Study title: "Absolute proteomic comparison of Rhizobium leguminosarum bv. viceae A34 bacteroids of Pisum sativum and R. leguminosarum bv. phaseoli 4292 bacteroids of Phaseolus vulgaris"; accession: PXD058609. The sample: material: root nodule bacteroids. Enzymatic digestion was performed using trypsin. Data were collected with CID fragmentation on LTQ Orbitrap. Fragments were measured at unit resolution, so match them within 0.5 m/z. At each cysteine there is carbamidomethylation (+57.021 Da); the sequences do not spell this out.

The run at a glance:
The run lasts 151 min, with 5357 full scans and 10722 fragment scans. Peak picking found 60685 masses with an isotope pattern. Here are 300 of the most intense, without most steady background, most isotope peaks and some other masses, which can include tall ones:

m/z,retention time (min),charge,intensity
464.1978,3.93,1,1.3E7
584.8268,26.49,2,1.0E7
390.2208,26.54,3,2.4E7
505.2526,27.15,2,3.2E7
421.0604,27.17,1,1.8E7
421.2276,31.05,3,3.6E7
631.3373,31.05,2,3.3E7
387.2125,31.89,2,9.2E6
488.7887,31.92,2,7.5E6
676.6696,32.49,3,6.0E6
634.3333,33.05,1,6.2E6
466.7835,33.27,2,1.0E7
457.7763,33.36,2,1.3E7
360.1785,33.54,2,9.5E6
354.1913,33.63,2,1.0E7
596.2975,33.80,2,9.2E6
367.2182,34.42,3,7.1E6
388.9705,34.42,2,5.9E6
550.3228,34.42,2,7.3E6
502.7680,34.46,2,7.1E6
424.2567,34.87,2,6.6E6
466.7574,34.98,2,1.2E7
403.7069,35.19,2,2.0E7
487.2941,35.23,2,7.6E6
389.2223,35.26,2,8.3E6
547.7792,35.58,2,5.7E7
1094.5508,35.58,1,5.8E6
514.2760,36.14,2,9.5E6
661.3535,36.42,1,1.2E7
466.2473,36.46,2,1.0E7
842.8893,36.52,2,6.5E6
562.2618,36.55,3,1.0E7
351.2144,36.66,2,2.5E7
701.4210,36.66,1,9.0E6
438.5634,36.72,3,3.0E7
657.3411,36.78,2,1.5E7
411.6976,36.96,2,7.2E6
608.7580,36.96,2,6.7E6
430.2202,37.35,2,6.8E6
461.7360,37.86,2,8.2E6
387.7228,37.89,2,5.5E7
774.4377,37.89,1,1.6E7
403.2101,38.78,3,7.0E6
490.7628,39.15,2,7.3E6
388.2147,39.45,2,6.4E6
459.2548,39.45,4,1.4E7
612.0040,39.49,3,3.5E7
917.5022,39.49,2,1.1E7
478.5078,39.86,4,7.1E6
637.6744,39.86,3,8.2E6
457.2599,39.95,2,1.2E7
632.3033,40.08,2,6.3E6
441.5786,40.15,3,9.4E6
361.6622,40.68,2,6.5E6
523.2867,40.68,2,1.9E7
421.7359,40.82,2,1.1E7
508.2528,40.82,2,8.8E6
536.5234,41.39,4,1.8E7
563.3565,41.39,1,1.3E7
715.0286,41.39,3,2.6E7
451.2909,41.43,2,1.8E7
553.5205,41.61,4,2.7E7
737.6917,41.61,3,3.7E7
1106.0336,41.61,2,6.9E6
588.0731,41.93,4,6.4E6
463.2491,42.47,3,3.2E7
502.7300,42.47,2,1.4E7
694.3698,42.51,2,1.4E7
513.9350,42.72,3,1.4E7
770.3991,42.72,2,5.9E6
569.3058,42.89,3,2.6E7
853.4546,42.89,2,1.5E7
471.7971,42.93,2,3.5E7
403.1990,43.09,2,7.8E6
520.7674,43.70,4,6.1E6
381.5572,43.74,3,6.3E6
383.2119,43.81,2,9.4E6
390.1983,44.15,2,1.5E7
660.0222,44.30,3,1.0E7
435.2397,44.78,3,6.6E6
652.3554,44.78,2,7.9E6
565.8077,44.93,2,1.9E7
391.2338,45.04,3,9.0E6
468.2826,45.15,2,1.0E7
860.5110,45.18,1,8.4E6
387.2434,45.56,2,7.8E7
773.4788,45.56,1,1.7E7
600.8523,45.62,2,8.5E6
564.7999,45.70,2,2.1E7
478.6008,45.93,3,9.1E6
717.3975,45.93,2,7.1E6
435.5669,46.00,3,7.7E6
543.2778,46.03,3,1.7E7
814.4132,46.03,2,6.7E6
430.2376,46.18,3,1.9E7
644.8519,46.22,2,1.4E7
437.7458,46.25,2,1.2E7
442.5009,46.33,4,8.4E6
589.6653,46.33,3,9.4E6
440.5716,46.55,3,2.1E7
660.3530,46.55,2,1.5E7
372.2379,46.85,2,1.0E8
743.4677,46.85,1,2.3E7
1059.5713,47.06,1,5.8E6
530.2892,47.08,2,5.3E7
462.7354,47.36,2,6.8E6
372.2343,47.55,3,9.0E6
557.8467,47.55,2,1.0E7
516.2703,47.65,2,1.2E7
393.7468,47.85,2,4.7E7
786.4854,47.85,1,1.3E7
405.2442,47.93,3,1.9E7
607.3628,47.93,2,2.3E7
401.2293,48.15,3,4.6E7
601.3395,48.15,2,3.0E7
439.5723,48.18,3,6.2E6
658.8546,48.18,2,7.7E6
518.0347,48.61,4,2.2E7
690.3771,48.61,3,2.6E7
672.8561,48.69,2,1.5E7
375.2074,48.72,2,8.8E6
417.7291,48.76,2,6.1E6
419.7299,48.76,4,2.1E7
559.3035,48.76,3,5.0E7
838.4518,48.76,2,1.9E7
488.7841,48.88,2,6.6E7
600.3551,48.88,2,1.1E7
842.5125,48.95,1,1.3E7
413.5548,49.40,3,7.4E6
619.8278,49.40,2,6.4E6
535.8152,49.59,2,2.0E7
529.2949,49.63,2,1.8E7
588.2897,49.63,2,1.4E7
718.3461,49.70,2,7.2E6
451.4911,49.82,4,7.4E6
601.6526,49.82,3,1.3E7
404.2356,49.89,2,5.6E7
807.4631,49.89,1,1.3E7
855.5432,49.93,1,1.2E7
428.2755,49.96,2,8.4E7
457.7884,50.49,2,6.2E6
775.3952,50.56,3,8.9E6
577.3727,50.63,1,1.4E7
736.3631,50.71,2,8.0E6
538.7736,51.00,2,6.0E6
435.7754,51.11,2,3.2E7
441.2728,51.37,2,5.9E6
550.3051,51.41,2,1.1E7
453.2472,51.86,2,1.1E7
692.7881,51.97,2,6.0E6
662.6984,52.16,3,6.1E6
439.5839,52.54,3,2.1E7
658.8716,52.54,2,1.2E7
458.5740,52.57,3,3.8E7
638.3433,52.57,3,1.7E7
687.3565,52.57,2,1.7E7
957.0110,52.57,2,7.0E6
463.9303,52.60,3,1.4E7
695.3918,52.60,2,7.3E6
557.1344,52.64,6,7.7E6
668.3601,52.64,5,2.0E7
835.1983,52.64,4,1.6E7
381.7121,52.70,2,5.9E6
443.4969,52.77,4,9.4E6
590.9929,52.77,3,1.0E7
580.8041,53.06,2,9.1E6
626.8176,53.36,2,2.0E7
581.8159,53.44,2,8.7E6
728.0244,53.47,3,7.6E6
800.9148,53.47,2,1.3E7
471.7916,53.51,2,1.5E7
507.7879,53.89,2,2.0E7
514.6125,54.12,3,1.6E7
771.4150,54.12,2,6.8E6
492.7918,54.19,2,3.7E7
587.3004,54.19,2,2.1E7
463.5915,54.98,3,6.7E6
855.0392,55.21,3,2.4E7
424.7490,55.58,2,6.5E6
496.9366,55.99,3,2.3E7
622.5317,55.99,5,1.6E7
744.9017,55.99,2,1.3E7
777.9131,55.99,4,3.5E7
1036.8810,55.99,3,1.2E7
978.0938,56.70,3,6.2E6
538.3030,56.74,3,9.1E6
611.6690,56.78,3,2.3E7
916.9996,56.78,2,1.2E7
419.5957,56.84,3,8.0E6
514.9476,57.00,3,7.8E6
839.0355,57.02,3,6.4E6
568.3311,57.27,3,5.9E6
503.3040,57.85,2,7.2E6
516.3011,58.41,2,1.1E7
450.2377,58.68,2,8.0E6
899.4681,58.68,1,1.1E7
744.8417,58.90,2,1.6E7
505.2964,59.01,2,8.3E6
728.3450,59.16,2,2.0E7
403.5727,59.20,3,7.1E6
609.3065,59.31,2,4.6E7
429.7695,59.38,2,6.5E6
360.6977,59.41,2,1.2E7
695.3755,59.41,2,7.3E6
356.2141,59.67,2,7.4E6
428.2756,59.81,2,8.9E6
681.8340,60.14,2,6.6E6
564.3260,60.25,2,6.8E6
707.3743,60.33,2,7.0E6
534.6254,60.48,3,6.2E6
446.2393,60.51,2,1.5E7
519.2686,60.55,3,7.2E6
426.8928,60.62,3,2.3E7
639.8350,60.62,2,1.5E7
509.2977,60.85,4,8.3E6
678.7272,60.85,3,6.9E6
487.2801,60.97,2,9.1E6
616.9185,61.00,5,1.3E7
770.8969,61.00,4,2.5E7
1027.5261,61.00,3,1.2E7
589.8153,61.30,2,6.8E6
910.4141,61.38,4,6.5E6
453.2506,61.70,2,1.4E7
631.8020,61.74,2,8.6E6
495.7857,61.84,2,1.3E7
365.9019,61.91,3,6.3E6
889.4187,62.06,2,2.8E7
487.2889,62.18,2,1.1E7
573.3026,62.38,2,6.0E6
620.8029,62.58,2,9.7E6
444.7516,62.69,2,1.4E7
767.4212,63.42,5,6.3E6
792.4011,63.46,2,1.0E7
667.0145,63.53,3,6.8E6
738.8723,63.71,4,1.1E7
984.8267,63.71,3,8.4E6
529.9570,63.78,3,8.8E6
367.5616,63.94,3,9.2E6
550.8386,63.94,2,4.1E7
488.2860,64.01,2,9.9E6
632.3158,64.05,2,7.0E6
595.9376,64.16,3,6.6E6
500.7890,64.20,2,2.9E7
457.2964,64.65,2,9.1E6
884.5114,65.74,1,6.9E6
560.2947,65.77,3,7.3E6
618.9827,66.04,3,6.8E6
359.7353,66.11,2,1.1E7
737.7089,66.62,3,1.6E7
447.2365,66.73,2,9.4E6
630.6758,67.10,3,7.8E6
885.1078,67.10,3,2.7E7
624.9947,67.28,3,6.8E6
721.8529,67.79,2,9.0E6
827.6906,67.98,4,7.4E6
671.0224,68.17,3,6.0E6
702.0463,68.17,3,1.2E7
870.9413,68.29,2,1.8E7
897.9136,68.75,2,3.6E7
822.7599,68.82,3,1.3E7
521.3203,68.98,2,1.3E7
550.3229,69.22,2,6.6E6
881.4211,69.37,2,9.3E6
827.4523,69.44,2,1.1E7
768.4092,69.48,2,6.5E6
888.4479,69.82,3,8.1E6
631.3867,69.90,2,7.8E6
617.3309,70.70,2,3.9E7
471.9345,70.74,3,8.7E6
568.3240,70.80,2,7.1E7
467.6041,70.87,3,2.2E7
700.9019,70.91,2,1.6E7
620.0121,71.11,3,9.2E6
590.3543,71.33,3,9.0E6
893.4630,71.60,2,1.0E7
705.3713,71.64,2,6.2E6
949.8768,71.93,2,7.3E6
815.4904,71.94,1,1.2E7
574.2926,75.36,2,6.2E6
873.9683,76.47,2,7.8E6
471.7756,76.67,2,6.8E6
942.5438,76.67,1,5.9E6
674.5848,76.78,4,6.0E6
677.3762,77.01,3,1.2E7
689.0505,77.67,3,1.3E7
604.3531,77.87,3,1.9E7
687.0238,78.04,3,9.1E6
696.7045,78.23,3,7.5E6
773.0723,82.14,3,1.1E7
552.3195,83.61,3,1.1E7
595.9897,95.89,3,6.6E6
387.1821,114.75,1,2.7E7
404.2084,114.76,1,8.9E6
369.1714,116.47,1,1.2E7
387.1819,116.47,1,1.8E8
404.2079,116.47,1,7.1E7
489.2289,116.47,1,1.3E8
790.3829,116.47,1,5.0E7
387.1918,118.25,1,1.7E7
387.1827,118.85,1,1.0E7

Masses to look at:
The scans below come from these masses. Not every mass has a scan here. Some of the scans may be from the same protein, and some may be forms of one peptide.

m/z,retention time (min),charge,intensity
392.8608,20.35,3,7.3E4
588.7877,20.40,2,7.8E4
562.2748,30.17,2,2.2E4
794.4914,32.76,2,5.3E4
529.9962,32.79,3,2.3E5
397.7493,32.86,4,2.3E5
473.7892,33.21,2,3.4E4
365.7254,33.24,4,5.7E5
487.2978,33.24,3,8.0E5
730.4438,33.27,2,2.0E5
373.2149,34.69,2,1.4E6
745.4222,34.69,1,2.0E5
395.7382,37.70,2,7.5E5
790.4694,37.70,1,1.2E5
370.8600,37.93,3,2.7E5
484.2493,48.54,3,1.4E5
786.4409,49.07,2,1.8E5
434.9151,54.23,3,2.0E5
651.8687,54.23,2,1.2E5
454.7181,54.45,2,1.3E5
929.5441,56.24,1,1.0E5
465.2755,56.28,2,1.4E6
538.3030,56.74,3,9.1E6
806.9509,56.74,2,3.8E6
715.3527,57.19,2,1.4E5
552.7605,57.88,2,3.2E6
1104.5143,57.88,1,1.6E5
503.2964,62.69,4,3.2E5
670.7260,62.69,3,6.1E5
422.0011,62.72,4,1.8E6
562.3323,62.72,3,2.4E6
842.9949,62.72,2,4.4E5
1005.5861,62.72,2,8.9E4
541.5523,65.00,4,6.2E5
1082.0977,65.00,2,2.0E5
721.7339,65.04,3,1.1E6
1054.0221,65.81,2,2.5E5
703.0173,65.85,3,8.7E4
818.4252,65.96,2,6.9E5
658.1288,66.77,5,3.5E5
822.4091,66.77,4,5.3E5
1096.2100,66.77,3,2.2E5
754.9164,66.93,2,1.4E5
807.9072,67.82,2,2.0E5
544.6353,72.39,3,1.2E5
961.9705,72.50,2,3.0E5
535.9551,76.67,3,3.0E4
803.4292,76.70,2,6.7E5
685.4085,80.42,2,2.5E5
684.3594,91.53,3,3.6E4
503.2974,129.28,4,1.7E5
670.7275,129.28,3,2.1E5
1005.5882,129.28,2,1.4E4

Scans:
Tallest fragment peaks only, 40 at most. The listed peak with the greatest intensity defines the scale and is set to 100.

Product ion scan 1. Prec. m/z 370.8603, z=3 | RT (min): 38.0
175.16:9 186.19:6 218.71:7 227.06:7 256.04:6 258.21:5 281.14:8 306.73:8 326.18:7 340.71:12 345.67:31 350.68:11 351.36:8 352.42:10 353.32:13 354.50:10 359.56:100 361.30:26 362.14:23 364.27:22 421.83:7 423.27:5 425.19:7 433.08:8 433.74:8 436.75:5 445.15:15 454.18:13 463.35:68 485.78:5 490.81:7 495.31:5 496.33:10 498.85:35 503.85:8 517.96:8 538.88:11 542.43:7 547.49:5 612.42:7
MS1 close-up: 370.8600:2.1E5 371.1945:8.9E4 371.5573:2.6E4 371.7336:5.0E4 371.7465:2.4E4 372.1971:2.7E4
Fragment annotation: none
What it could be: unknown

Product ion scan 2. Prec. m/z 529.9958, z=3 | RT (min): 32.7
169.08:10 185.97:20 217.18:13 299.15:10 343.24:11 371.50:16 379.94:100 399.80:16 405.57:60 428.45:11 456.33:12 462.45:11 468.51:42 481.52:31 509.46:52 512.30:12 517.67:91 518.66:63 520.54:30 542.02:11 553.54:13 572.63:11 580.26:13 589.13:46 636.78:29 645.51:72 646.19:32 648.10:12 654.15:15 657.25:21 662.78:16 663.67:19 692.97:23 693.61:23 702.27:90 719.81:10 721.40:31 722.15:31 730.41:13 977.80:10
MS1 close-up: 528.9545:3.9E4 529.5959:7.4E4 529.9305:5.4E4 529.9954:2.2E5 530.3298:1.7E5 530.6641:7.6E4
Fragment annotation: b2-NH3 at 169.08, b2 at 185.97, b3 at 299.15, y13(3+) at 468.51, b14(3+) at 481.52, y4 at 509.46, y10(2+) at 553.54, y11(2+) or b12(2+) at 589.13, y12(2+) at 645.51, b13(2+) at 657.25, y13-H2O(2+) at 692.97, y13(2+) at 702.27, b14(2+) at 721.40, y9 at 977.80
What it could be:
1. GQILAKPGSVKPHKK (99%)
From: Elongation factor Tu (tuf, A0A2Z4YBJ5)

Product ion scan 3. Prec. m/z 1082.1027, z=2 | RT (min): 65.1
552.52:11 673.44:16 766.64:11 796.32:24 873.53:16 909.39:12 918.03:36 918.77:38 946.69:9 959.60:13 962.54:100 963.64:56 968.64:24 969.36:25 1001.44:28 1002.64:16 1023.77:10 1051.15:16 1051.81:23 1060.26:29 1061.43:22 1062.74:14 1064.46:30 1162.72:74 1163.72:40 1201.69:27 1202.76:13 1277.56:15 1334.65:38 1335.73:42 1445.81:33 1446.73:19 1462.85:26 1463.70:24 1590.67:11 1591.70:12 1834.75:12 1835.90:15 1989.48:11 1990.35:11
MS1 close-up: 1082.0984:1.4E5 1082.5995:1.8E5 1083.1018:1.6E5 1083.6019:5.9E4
Fragment annotation: y4 at 552.52, a6 at 673.44, y6 at 766.64, y14(2+) at 796.32, y16(2+) at 918.03, y17-H2O(2+) at 959.60, y8 at 962.54, y8+i at 963.64, y17(2+) at 968.64, b9 at 1001.44, y18-H2O(2+) at 1023.77, y10 at 1162.72, y10+i at 1163.72, b11 at 1201.69, b11+i at 1202.76, y11 at 1277.56, y12 at 1334.65, y13-NH3 at 1445.81, y13-NH3+i at 1446.73, y13 at 1462.85, y13+i at 1463.70, y14 at 1590.67, y14+i at 1591.70, y16 at 1834.75, y16+i at 1835.90
What it could be:
1. VKTPFKQGDTVPVTLTFER (99%)
From: DUF1775 domain-containing protein (GUK36_05230, A0A6P0DBQ3)

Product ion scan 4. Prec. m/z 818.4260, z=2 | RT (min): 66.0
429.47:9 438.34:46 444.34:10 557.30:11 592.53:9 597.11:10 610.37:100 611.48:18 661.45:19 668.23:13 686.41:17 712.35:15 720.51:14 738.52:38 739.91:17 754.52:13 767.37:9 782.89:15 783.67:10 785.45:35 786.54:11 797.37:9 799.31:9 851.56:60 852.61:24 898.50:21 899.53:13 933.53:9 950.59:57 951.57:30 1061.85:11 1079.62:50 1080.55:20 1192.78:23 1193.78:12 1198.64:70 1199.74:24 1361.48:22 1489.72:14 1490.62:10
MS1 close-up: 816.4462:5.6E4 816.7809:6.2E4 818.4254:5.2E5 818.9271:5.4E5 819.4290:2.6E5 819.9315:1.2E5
Fragment annotation: y3 at 438.34, b4 at 444.34, b5 at 557.30, y10(2+) at 597.11, y5 at 610.37, y5+i at 611.48, y11(2+) at 661.45, b6-H2O at 668.23, b6 at 686.41, y6-H2O at 720.51, y6 at 738.52, y12(2+) at 754.52, b7-H2O at 767.37, y13(2+) at 782.89, b7 at 785.45, b7+i at 786.54, y7 at 851.56, y7+i at 852.61, b8 at 898.50, b8+i at 899.53, y8-NH3 at 933.53, y8 at 950.59, y8+i at 951.57, y9 at 1079.62, y9+i at 1080.55, y10 at 1192.78, y10+i at 1193.78, b11 at 1198.64, b11+i at 1199.74, b13 at 1489.72, b13+i at 1490.62
What it could be:
1. AGWELEVIKGDYQK (99%)
From: DUF1775 domain-containing protein (GUK36_05230, A0A6P0DBQ3)

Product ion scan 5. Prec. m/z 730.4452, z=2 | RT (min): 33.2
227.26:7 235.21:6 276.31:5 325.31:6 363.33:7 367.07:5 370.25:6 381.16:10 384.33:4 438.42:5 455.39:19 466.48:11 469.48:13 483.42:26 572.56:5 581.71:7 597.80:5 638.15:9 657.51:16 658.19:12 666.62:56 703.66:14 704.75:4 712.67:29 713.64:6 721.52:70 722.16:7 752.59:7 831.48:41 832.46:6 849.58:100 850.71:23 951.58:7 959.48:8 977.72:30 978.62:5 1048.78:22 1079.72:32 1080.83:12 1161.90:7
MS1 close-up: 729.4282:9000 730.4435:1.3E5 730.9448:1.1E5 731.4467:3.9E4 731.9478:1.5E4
Relative to scan 2, the neutral mass is about 128.09 Da lighter. Recurring here: that scan's b13(2+). Moved by the same mass, divided by the ion's charge: that scan's y4 to 381.16 (y3 here), y9 to 849.58 (y8 here), y12(2+) to 581.71 (y11(2+) here), y13(2+) to 638.15 (y12(2+) here).
Fragment annotation: y3-H2O at 363.33, y3 at 381.16, a4 at 384.33, a5 at 455.39, b5-NH3 at 466.48, b5 at 483.42, y11-H2O(2+) at 572.56, y11(2+) at 581.71, y12(2+) at 638.15, b13(2+) at 657.51, precursor-H2O(2+) at 721.52, y7 at 752.59, y8 at 849.58, y8+i at 850.71, b10 at 951.58, y9 at 977.72, y9+i at 978.62, y10 at 1048.78, b11 at 1079.72, b11+i at 1080.83, y11 at 1161.90
What it could be:
1. GQILAKPGSVKPHK (99%)
From: Elongation factor Tu (tuf, A0A2Z4YBJ5)

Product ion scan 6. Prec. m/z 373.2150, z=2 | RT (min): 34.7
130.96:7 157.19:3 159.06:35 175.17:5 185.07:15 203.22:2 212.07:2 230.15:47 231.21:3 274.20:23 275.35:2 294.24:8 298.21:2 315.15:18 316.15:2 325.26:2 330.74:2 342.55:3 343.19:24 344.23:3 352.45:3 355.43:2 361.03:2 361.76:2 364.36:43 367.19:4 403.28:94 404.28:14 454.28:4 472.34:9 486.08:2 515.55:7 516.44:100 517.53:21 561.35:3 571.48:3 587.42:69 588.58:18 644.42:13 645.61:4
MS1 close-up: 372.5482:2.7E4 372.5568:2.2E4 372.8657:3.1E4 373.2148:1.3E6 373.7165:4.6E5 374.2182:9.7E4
Fragment annotation: y1-H2O at 157.19, b2 at 159.06, y1 at 175.17, b3 at 230.15, y2 at 274.20, y5(2+) at 294.24, b4-H2O at 325.26, b4 at 343.19, precursor-H2O(2+) at 364.36, y3 at 403.28, y3+i at 404.28, b5-H2O at 454.28, b5 at 472.34, y4 at 516.44, y4+i at 517.53, b6 at 571.48, y5 at 587.42, y5+i at 588.58, y6 at 644.42, y6+i at 645.61
What it could be:
1. TGAIEVR (99%)
From: DUF1775 domain-containing protein (GUK36_05230, A0A6P0DBQ3)

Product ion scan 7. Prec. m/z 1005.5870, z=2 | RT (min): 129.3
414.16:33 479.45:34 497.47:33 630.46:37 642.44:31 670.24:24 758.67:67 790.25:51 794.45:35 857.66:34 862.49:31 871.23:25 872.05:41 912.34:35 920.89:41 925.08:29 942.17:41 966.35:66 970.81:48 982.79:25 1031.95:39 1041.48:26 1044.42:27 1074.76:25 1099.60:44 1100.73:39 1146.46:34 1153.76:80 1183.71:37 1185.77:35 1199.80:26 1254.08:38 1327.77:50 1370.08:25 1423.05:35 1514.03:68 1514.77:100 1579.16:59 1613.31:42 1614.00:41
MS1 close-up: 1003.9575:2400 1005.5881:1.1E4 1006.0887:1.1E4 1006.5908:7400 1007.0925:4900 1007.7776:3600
Fragment annotation: b5-H2O at 479.45, b5 at 497.47, y7 at 758.67, b15(2+) at 790.25, y8 at 857.66, y16(2+) at 871.23, y17(2+) at 920.89, y9 at 970.81, y10 at 1099.60, y10+i at 1100.73, b11 at 1153.76, y12 at 1327.77, b14 at 1423.05, y14 at 1514.03, b15 at 1579.16, y15 at 1613.31
What it could be:
1. GIVKVGEEVEIVGIRPTSK (99%)
From: Elongation factor Tu (tuf, A0A2Z4YBJ5)

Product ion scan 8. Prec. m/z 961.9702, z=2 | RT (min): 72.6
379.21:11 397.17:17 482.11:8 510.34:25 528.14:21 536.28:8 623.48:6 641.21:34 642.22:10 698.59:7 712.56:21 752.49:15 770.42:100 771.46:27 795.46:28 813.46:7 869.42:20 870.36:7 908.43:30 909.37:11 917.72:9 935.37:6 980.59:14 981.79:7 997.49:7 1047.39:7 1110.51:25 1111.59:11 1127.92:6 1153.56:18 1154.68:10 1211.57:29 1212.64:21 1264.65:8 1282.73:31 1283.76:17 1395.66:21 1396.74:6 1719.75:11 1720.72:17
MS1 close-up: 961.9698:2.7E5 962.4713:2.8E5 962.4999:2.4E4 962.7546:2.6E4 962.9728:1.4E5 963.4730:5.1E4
Fragment annotation: b4-H2O at 397.17, b5-H2O at 510.34, b5 at 528.14, y5 at 536.28, b6 at 641.21, b6+i at 642.22, y13(2+) at 698.59, y7 at 770.42, y7+i at 771.46, b8-H2O at 795.46, b8 at 813.46, y8 at 869.42, y8+i at 870.36, b9-H2O at 908.43, b9-H2O+i at 909.37, y9 at 997.49, y10 at 1110.51, y10+i at 1111.59, b11 at 1153.56, b11+i at 1154.68, y11 at 1211.57, y11+i at 1212.64, y12-H2O at 1264.65, y12 at 1282.73, y12+i at 1283.76, y13 at 1395.66, y13+i at 1396.74, b16 at 1719.75
What it could be:
1. [-17.0265]-QDSTILATLQVPHGCDGK (99%)
From: DUF1775 domain-containing protein (GUK36_05230, A0A6P0DBQ3)

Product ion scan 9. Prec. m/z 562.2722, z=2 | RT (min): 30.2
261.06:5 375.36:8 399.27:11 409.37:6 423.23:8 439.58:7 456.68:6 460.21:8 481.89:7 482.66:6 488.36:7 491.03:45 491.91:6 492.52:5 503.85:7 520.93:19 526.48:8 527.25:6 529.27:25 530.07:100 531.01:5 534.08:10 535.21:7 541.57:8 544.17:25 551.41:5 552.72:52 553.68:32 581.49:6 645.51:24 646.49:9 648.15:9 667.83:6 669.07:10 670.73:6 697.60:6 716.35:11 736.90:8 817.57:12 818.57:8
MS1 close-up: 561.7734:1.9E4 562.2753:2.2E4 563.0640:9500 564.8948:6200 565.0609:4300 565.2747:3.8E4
Fragment annotation: none
What it could be: no confident match

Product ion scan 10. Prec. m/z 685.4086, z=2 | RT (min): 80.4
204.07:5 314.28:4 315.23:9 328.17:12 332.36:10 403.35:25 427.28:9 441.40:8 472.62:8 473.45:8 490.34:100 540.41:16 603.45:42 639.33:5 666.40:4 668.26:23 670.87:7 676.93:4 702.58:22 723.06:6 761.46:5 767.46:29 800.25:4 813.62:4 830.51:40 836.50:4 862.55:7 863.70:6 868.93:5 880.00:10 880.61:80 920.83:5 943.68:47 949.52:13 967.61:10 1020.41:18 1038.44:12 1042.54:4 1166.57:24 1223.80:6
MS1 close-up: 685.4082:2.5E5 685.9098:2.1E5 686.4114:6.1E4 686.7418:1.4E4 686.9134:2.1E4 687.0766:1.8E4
Fragment annotation: y2 at 204.07, y3-H2O at 314.28, y3-NH3 at 315.23, b3 at 328.17, y3 at 332.36, y4 at 403.35, b4 at 427.28, y9(2+) at 472.62, y5-NH3 at 473.45, y5 at 490.34, b5 at 540.41, y6 at 603.45, b6 at 668.26, y7 at 702.58, b7 at 767.46, y8-NH3 at 813.62, y8 at 830.51, b8-H2O at 862.55, b8 at 880.61, y9 at 943.68, b9-H2O at 949.52, b9 at 967.61, b10 at 1038.44, y10 at 1042.54, b11 at 1166.57, b12 at 1223.80
What it could be:
1. VDLVLQVLSAQGK (99%)
From: DUF1775 domain-containing protein (GUK36_05230, A0A6P0DBQ3)

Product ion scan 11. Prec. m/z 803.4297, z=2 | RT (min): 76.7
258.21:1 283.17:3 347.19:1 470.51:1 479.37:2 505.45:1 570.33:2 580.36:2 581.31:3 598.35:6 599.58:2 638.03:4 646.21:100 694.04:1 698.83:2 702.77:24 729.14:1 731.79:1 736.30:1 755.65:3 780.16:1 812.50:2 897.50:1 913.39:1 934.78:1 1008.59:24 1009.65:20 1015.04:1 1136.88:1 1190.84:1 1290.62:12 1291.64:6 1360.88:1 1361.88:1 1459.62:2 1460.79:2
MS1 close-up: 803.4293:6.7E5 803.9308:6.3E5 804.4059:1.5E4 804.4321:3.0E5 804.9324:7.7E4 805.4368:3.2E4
Fragment annotation: b6-NH3 at 581.31, b6 at 598.35, y13(2+) at 646.21, y14(2+) at 702.77, y7 at 755.65, y8 at 812.50, y10 at 1008.59, y13 at 1290.62, y13+i at 1291.64
What it could be:
1. AMLPGQPVGGGFFTVK (99%)
From: DUF1775 domain-containing protein (GUK36_05230, A0A6P0DBQ3)

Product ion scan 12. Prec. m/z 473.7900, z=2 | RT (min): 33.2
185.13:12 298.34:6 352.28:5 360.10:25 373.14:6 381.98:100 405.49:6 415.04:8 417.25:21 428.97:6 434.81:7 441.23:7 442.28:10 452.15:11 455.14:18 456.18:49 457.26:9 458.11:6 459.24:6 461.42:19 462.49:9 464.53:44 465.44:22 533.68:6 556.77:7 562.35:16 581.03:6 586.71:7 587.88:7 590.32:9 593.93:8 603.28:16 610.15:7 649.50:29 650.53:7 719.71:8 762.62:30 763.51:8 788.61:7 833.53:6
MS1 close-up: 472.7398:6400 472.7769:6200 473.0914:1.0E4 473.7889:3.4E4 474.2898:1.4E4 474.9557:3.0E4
Fragment annotation: b2 at 185.13, b3 at 298.34, y3 at 360.10, y7(2+) at 381.98, y8(2+) at 417.25, y4 at 461.42, precursor-H2O(2+) at 464.53, y5 at 562.35, y6 at 649.50, y6+i at 650.53, y7 at 762.62, y7+i at 763.51, y8 at 833.53
What it could be:
1. IALSTTGKR (95%)
From: Phytocyanin domain-containing protein (PHAVU_010G049200g, V7ALR4, Phaseolus vulgaris)

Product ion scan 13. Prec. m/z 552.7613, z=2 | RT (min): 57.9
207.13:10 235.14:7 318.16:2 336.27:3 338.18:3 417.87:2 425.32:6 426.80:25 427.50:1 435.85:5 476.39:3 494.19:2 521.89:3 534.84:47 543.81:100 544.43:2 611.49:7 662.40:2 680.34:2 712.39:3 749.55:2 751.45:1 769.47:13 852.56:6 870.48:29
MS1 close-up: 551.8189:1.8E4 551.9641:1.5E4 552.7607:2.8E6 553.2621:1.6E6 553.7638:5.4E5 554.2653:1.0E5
Fragment annotation: a2 at 207.13, b2 at 235.14, b3-H2O at 318.16, b3 at 336.27, y2 at 338.18, y3 at 425.32, y7-H2O(2+) at 426.80, y7(2+) at 435.85, b5-H2O at 476.39, b5 at 494.19, precursor-H2O(2+) at 543.81, y4 at 611.49, b6-H2O at 662.40, b6 at 680.34, y5 at 712.39, y6-H2O at 751.45, y6 at 769.47, y7-H2O at 852.56, y7 at 870.48
What it could be:
1. SFTGTWSYR (99%)
From: Lipocalin-like domain-containing protein (GGE66_006308, A0A7X0DYE6)

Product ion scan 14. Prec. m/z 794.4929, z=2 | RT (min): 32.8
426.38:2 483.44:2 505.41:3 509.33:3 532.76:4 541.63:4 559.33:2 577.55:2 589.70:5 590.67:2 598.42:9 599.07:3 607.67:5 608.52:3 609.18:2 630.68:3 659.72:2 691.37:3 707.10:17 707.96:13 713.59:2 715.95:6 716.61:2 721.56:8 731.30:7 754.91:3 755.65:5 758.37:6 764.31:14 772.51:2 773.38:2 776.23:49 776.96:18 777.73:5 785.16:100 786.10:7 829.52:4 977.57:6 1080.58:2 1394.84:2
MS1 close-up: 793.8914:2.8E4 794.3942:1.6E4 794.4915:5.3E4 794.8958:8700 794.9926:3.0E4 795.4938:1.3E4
Fragment annotation: y4 at 509.33, b7-NH3 at 691.37, precursor-H2O(2+) at 785.16, y9 at 977.57
What it could be:
1. GQILAKPGSVKPHKK (90%)
From: Elongation factor Tu (tuf, A0A2Z4YBJ5)

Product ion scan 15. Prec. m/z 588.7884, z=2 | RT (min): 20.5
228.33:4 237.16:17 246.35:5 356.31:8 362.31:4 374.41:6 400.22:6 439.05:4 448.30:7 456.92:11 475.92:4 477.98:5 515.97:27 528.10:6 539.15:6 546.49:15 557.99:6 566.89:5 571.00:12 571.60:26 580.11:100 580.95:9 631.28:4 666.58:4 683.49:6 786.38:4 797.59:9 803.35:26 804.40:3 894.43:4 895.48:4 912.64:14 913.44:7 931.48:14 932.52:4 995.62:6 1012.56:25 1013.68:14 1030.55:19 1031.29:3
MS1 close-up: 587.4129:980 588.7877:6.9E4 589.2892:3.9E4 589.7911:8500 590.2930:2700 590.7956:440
Fragment annotation: y2-H2O at 228.33, a2 at 237.16, y2 at 246.35, y3-H2O at 356.31, b3-H2O at 362.31, y3 at 374.41, y8(2+) at 456.92, b9(2+) at 515.97, y5 at 546.49, precursor-H2O(2+) at 580.11, b5 at 631.28, y6 at 683.49, b7-NH3 at 786.38, y7 at 797.59, b7 at 803.35, b7+i at 804.40, y8-NH3 at 895.48, y8 at 912.64, b8 at 931.48, b8+i at 932.52, b9-H2O at 1012.56, b9-H2O+i at 1013.68, b9 at 1030.55
What it could be:
1. TYDNHGDKVK (99%)
From: DUF1775 domain-containing protein (GUK36_05230, A0A6P0DBQ3)

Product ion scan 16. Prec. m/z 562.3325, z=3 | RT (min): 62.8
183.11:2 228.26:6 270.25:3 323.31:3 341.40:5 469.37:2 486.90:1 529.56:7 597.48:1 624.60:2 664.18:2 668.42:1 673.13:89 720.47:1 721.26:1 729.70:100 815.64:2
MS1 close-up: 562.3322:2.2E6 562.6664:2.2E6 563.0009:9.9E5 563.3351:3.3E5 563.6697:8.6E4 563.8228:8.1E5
Fragment annotation: b2 at 228.26, b3-H2O at 323.31, b3 at 341.40, y4 at 469.37, y14(3+) at 529.56, y5 at 597.48, y12(2+) at 673.13, y13(2+) at 729.70, y7 at 815.64
What it could be:
1. VKLPEGFVFAKPQPK (99%)
From: DUF1775 domain-containing protein (GUK36_05230, A0A6P0DBQ3)

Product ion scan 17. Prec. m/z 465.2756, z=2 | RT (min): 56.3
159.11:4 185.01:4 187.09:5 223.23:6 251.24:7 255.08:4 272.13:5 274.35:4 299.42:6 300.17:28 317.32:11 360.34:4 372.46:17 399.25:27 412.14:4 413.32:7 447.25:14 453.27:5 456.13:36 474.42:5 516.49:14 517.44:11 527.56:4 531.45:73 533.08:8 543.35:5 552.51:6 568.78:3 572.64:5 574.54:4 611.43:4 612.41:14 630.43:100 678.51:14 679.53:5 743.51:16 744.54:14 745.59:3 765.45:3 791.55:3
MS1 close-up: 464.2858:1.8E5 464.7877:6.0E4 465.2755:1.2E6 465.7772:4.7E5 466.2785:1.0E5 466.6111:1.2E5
Fragment annotation: a2 at 159.11, b2 at 187.09, a3 at 272.13, y2 at 274.35, b3 at 300.17, y7(2+) at 372.46, b4 at 399.25, y4 at 474.42, y5 at 531.45, b6 at 543.35, y6-H2O at 612.41, y6 at 630.43, y7 at 743.51
What it could be:
1. DAIVGSIVR (99%)
From: Lipocalin-like domain-containing protein (GGE66_006308, A0A7X0DYE6)

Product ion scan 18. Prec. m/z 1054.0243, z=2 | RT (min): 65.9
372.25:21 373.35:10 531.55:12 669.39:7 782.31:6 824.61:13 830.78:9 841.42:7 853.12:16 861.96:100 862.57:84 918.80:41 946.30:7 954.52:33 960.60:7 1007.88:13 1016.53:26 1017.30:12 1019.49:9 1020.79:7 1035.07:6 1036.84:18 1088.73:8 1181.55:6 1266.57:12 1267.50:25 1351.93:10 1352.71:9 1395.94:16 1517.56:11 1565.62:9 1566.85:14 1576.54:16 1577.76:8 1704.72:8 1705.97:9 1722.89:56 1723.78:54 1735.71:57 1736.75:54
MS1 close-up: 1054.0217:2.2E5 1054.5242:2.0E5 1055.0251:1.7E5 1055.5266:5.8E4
Fragment annotation: y4 at 372.25, b8 at 841.42, y17-H2O(2+) at 853.12, y17(2+) at 861.96, y18(2+) at 918.80, b20(2+) at 1016.53, y13 at 1266.57, y14 or b13 at 1395.94, b15 at 1565.62, y17-H2O at 1704.72, y17-NH3 at 1705.97, y17 at 1722.89, y17+i at 1723.78, b17 at 1735.71, b17+i at 1736.75
What it could be:
1. SIAIPDDEPDERGGLGLPAQG (90%)
From: Uncharacterized protein (GGE66_006091, A0A7X0A0K5)

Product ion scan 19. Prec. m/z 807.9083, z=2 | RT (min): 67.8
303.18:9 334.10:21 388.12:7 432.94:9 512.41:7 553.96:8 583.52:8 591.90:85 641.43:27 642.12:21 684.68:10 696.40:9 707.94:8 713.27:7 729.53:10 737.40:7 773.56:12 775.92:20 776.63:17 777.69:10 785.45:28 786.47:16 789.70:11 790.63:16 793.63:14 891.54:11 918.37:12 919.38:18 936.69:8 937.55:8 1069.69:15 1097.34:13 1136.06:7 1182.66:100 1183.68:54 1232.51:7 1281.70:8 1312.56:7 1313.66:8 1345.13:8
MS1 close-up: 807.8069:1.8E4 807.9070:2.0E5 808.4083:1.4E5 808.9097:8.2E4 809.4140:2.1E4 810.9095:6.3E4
Fragment annotation: y2 at 303.18, b3 at 334.10, b5-H2O at 512.41, y10(2+) at 591.90, y11(2+) at 641.43, y7 at 785.45, y7+i at 786.47, y10 at 1182.66, y10+i at 1183.68, y11 at 1281.70, b12 at 1312.56
What it could be:
1. GYIVPNWPNGVDQR (90%)
From: Lipocalin-like domain-containing protein (GGE66_006308, A0A7X0DYE6)

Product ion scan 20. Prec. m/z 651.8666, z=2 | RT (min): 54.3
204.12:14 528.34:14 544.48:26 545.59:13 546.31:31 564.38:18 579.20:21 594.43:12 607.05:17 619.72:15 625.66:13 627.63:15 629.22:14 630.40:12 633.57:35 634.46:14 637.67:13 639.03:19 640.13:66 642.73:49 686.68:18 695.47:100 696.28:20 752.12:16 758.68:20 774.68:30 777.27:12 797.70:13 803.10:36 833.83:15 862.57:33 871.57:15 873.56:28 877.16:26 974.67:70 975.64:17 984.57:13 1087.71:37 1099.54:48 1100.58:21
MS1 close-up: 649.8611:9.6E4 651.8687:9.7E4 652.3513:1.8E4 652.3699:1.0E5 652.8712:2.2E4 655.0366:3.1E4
Fragment annotation: y2 at 204.12, b5-NH3 or y5-H2O at 528.34, y10(2+) at 544.48, y5 at 546.31, precursor-H2O(2+) at 642.73, y7 at 758.68, y8 at 873.56, y9 at 974.67, y9+i at 975.64, b9 at 984.57, y10 at 1087.71, b10 at 1099.54, b10+i at 1100.58
What it could be:
1. SQITDIVKVDGK (99%)
From: Sugar ABC transporter substrate-binding protein (A4A59_22600, A0A154IGK1)

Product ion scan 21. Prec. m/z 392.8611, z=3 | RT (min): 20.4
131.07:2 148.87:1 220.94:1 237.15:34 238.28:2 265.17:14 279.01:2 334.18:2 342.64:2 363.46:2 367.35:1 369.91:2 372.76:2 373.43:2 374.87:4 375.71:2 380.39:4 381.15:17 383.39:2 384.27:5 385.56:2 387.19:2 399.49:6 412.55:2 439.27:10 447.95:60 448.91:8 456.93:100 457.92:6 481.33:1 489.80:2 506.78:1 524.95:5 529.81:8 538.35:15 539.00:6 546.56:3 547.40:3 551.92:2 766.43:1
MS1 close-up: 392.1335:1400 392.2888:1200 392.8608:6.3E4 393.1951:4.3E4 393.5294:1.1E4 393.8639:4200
Fragment annotation: a2 at 237.15, b2 at 265.17, b3 at 380.39, precursor-H2O(3+) at 387.19, y7(2+) at 399.49, y8-H2O(2+) at 447.95, y8(2+) at 456.93, y9(2+) at 538.35, y5 at 546.56
What it could be:
1. TYDNHGDKVK (99%)
From: DUF1775 domain-containing protein (GUK36_05230, A0A6P0DBQ3)

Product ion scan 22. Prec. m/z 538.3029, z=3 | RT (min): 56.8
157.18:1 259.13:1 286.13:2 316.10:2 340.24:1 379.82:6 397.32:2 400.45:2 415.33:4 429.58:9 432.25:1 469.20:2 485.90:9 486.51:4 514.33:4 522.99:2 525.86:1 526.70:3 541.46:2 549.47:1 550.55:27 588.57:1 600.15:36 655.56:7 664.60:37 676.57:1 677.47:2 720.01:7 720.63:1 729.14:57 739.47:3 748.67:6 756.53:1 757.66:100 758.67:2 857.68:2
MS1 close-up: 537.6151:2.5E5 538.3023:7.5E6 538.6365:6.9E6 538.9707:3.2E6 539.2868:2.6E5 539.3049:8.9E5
Fragment annotation: b3 at 286.13, y7(2+) at 379.82, y11(3+) at 400.45, b4 at 415.33, y8(2+) at 429.58, y9(2+) at 485.90, b5 at 514.33, y10-H2O(2+) at 541.46, y10(2+) at 550.55, y11(2+) at 600.15, y12-H2O(2+) at 655.56, y12(2+) at 664.60, y13-H2O(2+) at 720.01, y13(2+) at 729.14, y14-H2O(2+) at 748.67, b7 at 756.53, y14(2+) at 757.66, y8 at 857.68
What it could be:
1. VGEEVEIVGIRPTSK (99%)
From: Elongation factor Tu (tuf, A0A2Z4YBJ5)

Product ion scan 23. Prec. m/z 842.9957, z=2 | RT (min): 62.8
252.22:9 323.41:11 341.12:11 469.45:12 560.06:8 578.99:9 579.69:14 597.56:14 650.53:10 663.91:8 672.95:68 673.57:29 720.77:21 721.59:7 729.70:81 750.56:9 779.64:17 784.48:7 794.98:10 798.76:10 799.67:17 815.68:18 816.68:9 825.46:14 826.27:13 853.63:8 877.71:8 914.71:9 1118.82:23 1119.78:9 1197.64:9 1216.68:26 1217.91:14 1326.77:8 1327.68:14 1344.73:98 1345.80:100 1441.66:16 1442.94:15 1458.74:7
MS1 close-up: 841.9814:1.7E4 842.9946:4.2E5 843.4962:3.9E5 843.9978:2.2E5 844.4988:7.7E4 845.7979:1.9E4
The same neutral mass as scan 16, at another charge and at about the same time. The peaks in common include scan 16's b3, y4, y5, y7, y12(2+) and y13(2+).
Fragment annotation: b3-H2O at 323.41, b3 at 341.12, y4 at 469.45, y10(2+) at 560.06, y5 at 597.56, y6-H2O at 650.53, y12-H2O(2+) at 663.91, y12(2+) at 672.95, y13(2+) at 729.70, y14-H2O(2+) at 784.48, y7 at 815.68, y7+i at 816.68, b8-NH3 at 853.63, y8 at 914.71, y10 at 1118.82, y10+i at 1119.78, b11 at 1216.68, y12-H2O at 1326.77, y12 at 1344.73, y12+i at 1345.80, b13 at 1441.66
What it could be:
1. VKLPEGFVFAKPQPK (99%)
From: DUF1775 domain-containing protein (GUK36_05230, A0A6P0DBQ3)

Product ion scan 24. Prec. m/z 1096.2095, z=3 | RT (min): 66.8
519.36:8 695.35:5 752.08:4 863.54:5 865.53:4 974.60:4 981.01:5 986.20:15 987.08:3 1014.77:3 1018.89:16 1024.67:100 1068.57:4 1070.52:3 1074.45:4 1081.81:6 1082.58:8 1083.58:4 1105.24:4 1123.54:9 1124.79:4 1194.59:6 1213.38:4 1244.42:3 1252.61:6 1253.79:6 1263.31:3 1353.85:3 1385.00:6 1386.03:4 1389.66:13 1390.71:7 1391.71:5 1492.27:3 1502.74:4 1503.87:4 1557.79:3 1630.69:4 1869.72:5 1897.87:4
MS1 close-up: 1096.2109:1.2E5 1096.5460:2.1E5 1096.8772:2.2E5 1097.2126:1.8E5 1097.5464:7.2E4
Fragment annotation: y4 at 519.36, y12(2+) at 752.08, y7 at 863.54, y14(2+) at 865.53, y8-H2O at 974.60, y26(3+) at 986.20, y27(3+) at 1024.67, b10-H2O at 1070.52, b20(2+) at 1082.58, y9 at 1123.54, y10 at 1252.61, y10+i at 1253.79, b23(2+) at 1263.31, b25(2+) at 1385.00, y11 at 1389.66, y11+i at 1390.71, y12 at 1502.74, y12+i at 1503.87, b15 at 1557.79, y13 at 1630.69
What it could be:
1. TDDRLLSVTSPVSGEVQIHEMETKDNVMR (90%)
From: DUF1775 domain-containing protein (GUK36_05230, A0A6P0DBQ3)

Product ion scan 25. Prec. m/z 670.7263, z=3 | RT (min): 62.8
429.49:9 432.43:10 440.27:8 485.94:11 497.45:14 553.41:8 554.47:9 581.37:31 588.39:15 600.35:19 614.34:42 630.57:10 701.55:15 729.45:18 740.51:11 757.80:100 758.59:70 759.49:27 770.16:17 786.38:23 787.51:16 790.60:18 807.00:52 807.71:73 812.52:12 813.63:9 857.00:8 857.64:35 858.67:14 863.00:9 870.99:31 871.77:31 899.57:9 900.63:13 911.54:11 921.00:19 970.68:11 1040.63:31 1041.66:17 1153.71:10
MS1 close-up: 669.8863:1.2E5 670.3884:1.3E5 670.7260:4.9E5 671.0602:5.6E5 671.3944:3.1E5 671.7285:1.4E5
The same neutral mass as scan 7, at another charge, but 67 min earlier. Shared peaks include scan 7's b5, b11, y7, y8, y9, y16(2+) and y17(2+).
Fragment annotation: y8(2+) at 429.49, y4 at 432.43, y9(2+) at 485.94, b5 at 497.45, b6 at 554.47, y16(3+) at 581.37, y5 at 588.39, y11(2+) at 600.35, y17(3+) at 614.34, y6 at 701.55, y7-H2O at 740.51, y14(2+) at 757.80, y7 at 758.59, y7+i at 759.49, y15(2+) at 807.00, b8 at 812.52, y8 at 857.64, y8+i at 858.67, y16(2+) at 870.99, b9 at 911.54, y17(2+) at 921.00, y9 at 970.68, b10 at 1040.63, b10+i at 1041.66, b11 at 1153.71
What it could be:
1. GIVKVGEEVEIVGIRPTSK (99%)
From: Elongation factor Tu (tuf, A0A2Z4YBJ5)

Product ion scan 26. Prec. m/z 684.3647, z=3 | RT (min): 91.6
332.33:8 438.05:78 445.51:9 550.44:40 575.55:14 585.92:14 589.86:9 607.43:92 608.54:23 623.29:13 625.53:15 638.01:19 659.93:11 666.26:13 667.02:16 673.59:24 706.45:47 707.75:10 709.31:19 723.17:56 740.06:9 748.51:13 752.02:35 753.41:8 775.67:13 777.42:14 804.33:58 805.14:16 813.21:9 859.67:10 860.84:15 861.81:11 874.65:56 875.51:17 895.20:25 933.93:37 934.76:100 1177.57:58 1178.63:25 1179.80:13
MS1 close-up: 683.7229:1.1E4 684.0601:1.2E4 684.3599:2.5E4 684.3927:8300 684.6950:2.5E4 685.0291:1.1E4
Fragment annotation: b3 at 332.33, y8(2+) at 438.05, b4 at 445.51, y4 at 550.44, y5 at 607.43, y5+i at 608.54, y16(3+) at 623.29, y11(2+) at 625.53, b11(2+) at 638.01, b12(2+) at 673.59, y6 at 706.45, b13(2+) at 723.17, y13(2+) at 775.67, y7 at 777.42, y14(2+) at 804.33, y15(2+) at 860.84, y8 or b16(2+) at 874.65, y16(2+) at 933.93, b10 at 1177.57, b10+i at 1178.63
What it could be:
1. IAFLGYHMPFPAVGFVER (90%)
From: MBL fold metallo-hydrolase (A4A59_25545, A0A154IEA6)

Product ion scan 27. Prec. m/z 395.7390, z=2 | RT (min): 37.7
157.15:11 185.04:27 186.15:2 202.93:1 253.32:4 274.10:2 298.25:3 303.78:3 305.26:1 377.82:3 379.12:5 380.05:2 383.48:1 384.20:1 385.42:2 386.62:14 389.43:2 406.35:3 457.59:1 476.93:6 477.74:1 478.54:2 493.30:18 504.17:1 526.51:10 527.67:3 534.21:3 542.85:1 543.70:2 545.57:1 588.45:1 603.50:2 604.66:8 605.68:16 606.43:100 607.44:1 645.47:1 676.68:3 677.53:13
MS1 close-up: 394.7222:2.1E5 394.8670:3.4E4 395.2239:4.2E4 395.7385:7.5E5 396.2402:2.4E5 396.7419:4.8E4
Relative to scan 12, this peptide measures about 156.10 Da lighter. Shared peaks include scan 12's b2 and b3. Shifted by that mass, divided by the ion's charge: scan 12's y5 to 406.35 (y4 here), y6 to 493.30 (y5 here), y7 to 606.43 (y6 here), y7(2+) to 303.78 (y6(2+) here), y8 to 677.53 (y7 here).
Fragment annotation: a2 at 157.15, b2 at 185.04, b3 at 298.25, y6(2+) at 303.78, b4 at 385.42, precursor-H2O(2+) at 386.62, y4 at 406.35, y5 at 493.30, y6 at 606.43, y6+i at 607.44, y7 at 677.53
What it could be:
1. IALSTTGK (99%)
From: Phytocyanin domain-containing protein (PHAVU_010G049200g, V7ALR4, Phaseolus vulgaris)

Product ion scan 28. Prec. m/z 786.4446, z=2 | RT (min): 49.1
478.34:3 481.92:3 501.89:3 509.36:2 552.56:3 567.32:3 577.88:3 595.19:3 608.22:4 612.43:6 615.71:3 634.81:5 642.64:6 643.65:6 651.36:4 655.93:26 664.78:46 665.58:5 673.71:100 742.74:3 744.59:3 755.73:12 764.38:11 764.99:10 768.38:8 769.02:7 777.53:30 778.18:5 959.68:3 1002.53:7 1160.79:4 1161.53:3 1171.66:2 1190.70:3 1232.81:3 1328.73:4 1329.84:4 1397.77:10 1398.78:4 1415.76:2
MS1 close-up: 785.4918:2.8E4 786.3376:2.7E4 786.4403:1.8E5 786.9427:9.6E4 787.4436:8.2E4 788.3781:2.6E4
Fragment annotation: none
What it could be: unassigned

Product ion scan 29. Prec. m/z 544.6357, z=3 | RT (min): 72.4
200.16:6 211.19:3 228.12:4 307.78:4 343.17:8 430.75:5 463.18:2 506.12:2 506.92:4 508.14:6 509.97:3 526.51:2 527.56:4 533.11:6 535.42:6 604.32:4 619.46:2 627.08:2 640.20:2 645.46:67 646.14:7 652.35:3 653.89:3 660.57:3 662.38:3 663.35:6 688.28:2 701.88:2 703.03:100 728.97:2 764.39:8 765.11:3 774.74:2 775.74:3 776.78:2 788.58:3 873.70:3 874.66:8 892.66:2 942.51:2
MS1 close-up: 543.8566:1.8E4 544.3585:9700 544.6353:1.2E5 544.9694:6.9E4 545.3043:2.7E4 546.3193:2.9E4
Fragment annotation: a2 at 200.16, b2-NH3 at 211.19, b2 at 228.12, b3 at 343.17, y12(2+) at 645.46, y13(2+) at 703.03
What it could be:
1. NIDPALNADVLHALR (30%)
2. NLDPALNADVLHALR (30%)
I/L variants: identical fragment masses.
From: Fucose-binding protein (GR257_03705, A0A7K3VAZ5), if the peptide is right

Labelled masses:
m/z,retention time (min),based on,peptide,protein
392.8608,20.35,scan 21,TYDNHGDKVK,DUF1775 domain-containing protein (A0A6P0DBQ3)
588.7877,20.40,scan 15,TYDNHGDKVK,DUF1775 domain-containing protein (A0A6P0DBQ3)
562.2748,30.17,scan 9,not assigned,-
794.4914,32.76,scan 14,GQILAKPGSVKPHKK,tuf
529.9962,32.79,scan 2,GQILAKPGSVKPHKK,tuf
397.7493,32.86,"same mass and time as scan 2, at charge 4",GQILAKPGSVKPHKK,tuf
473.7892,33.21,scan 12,IALSTTGKR,Phytocyanin domain-containing protein (V7ALR4)
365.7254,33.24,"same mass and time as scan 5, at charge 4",GQILAKPGSVKPHK,tuf
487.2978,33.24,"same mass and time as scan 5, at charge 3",GQILAKPGSVKPHK,tuf
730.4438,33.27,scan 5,GQILAKPGSVKPHK,tuf
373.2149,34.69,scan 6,TGAIEVR,DUF1775 domain-containing protein (A0A6P0DBQ3)
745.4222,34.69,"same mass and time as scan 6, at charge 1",TGAIEVR,DUF1775 domain-containing protein (A0A6P0DBQ3)
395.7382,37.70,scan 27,IALSTTGK,Phytocyanin domain-containing protein (V7ALR4)
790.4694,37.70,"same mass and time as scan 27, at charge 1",IALSTTGK,Phytocyanin domain-containing protein (V7ALR4)
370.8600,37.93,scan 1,not assigned,-
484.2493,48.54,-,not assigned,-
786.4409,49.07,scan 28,not assigned,-
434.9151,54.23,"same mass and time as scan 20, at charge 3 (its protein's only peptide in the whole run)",SQITDIVKVDGK,Sugar ABC transporter substrate-binding protein (A0A154IGK1) (rests on one peptide)
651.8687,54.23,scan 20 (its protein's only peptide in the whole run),SQITDIVKVDGK,Sugar ABC transporter substrate-binding protein (A0A154IGK1) (rests on one peptide)
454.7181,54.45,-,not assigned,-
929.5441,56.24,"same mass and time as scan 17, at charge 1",DAIVGSIVR,Lipocalin-like domain-containing protein (A0A7X0DYE6)
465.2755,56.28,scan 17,DAIVGSIVR,Lipocalin-like domain-containing protein (A0A7X0DYE6)
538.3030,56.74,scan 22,VGEEVEIVGIRPTSK,tuf
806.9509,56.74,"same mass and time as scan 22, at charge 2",VGEEVEIVGIRPTSK,tuf
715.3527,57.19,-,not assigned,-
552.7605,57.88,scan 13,SFTGTWSYR,Lipocalin-like domain-containing protein (A0A7X0DYE6)
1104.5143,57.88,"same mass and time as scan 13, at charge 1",SFTGTWSYR,Lipocalin-like domain-containing protein (A0A7X0DYE6)
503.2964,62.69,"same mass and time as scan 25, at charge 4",GIVKVGEEVEIVGIRPTSK,tuf
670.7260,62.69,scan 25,GIVKVGEEVEIVGIRPTSK,tuf
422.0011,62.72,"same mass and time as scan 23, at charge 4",VKLPEGFVFAKPQPK,DUF1775 domain-containing protein (A0A6P0DBQ3)
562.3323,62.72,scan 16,VKLPEGFVFAKPQPK,DUF1775 domain-containing protein (A0A6P0DBQ3)
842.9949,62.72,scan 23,VKLPEGFVFAKPQPK,DUF1775 domain-containing protein (A0A6P0DBQ3)
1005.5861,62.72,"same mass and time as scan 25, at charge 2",GIVKVGEEVEIVGIRPTSK,tuf
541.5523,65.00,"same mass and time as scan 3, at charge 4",VKTPFKQGDTVPVTLTFER,DUF1775 domain-containing protein (A0A6P0DBQ3)
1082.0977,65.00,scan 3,VKTPFKQGDTVPVTLTFER,DUF1775 domain-containing protein (A0A6P0DBQ3)
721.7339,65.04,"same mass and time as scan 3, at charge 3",VKTPFKQGDTVPVTLTFER,DUF1775 domain-containing protein (A0A6P0DBQ3)
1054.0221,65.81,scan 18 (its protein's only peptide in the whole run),SIAIPDDEPDERGGLGLPAQG,Uncharacterized protein (A0A7X0A0K5) (rests on one peptide)
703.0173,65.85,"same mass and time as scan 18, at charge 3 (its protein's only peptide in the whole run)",SIAIPDDEPDERGGLGLPAQG,Uncharacterized protein (A0A7X0A0K5) (rests on one peptide)
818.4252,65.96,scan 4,AGWELEVIKGDYQK,DUF1775 domain-containing protein (A0A6P0DBQ3)
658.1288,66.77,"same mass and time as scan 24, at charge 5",TDDRLLSVTSPVSGEVQIHEMETKDNVMR,DUF1775 domain-containing protein (A0A6P0DBQ3)
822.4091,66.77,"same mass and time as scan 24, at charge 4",TDDRLLSVTSPVSGEVQIHEMETKDNVMR,DUF1775 domain-containing protein (A0A6P0DBQ3)
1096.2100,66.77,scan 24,TDDRLLSVTSPVSGEVQIHEMETKDNVMR,DUF1775 domain-containing protein (A0A6P0DBQ3)
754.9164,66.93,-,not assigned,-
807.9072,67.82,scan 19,GYIVPNWPNGVDQR,Lipocalin-like domain-containing protein (A0A7X0DYE6)
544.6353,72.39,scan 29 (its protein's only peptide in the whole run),NIDPALNADVLHALR (only a guess),"Fucose-binding protein (A0A7K3VAZ5), if the peptide is right (rests on one peptide)"
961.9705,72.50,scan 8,[-17.0265]-QDSTILATLQVPHGCDGK,DUF1775 domain-containing protein (A0A6P0DBQ3)
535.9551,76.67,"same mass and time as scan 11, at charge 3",AMLPGQPVGGGFFTVK,DUF1775 domain-containing protein (A0A6P0DBQ3)
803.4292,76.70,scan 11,AMLPGQPVGGGFFTVK,DUF1775 domain-containing protein (A0A6P0DBQ3)
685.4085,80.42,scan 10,VDLVLQVLSAQGK,DUF1775 domain-containing protein (A0A6P0DBQ3)
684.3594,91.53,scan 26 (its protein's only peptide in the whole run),IAFLGYHMPFPAVGFVER,MBL fold metallo-hydrolase (A0A154IEA6) (rests on one peptide)
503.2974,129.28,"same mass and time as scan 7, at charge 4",GIVKVGEEVEIVGIRPTSK,tuf
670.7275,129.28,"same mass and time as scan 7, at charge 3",GIVKVGEEVEIVGIRPTSK,tuf
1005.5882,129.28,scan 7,GIVKVGEEVEIVGIRPTSK,tuf

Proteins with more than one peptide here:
- Scans 2, 5, 7, 14, 22 and 25: 4 peptides of Elongation factor Tu (tuf, A0A2Z4YBJ5). These scans cover residues 232-250 and 287-301 of its 391 residues.
- Scans 3, 4, 6, 8, 10, 11, 15, 16, 21, 23 and 24: 9 peptides of DUF1775 domain-containing protein (GUK36_05230, A0A6P0DBQ3). These scans cover residues 38-55, 62-107, 221-236, 241-269, 299-317 and 321-333 of its 333 residues.
- Scans 12 and 27: 2 peptides of Phytocyanin domain-containing protein (PHAVU_010G049200g, V7ALR4, Phaseolus vulgaris). These scans cover residues 90-98 of its 179 residues.
- Scans 13, 17 and 19: 3 peptides of Lipocalin-like domain-containing protein (GGE66_006308, A0A7X0DYE6). These scans cover residues 2-10 and 86-108 of its 130 residues.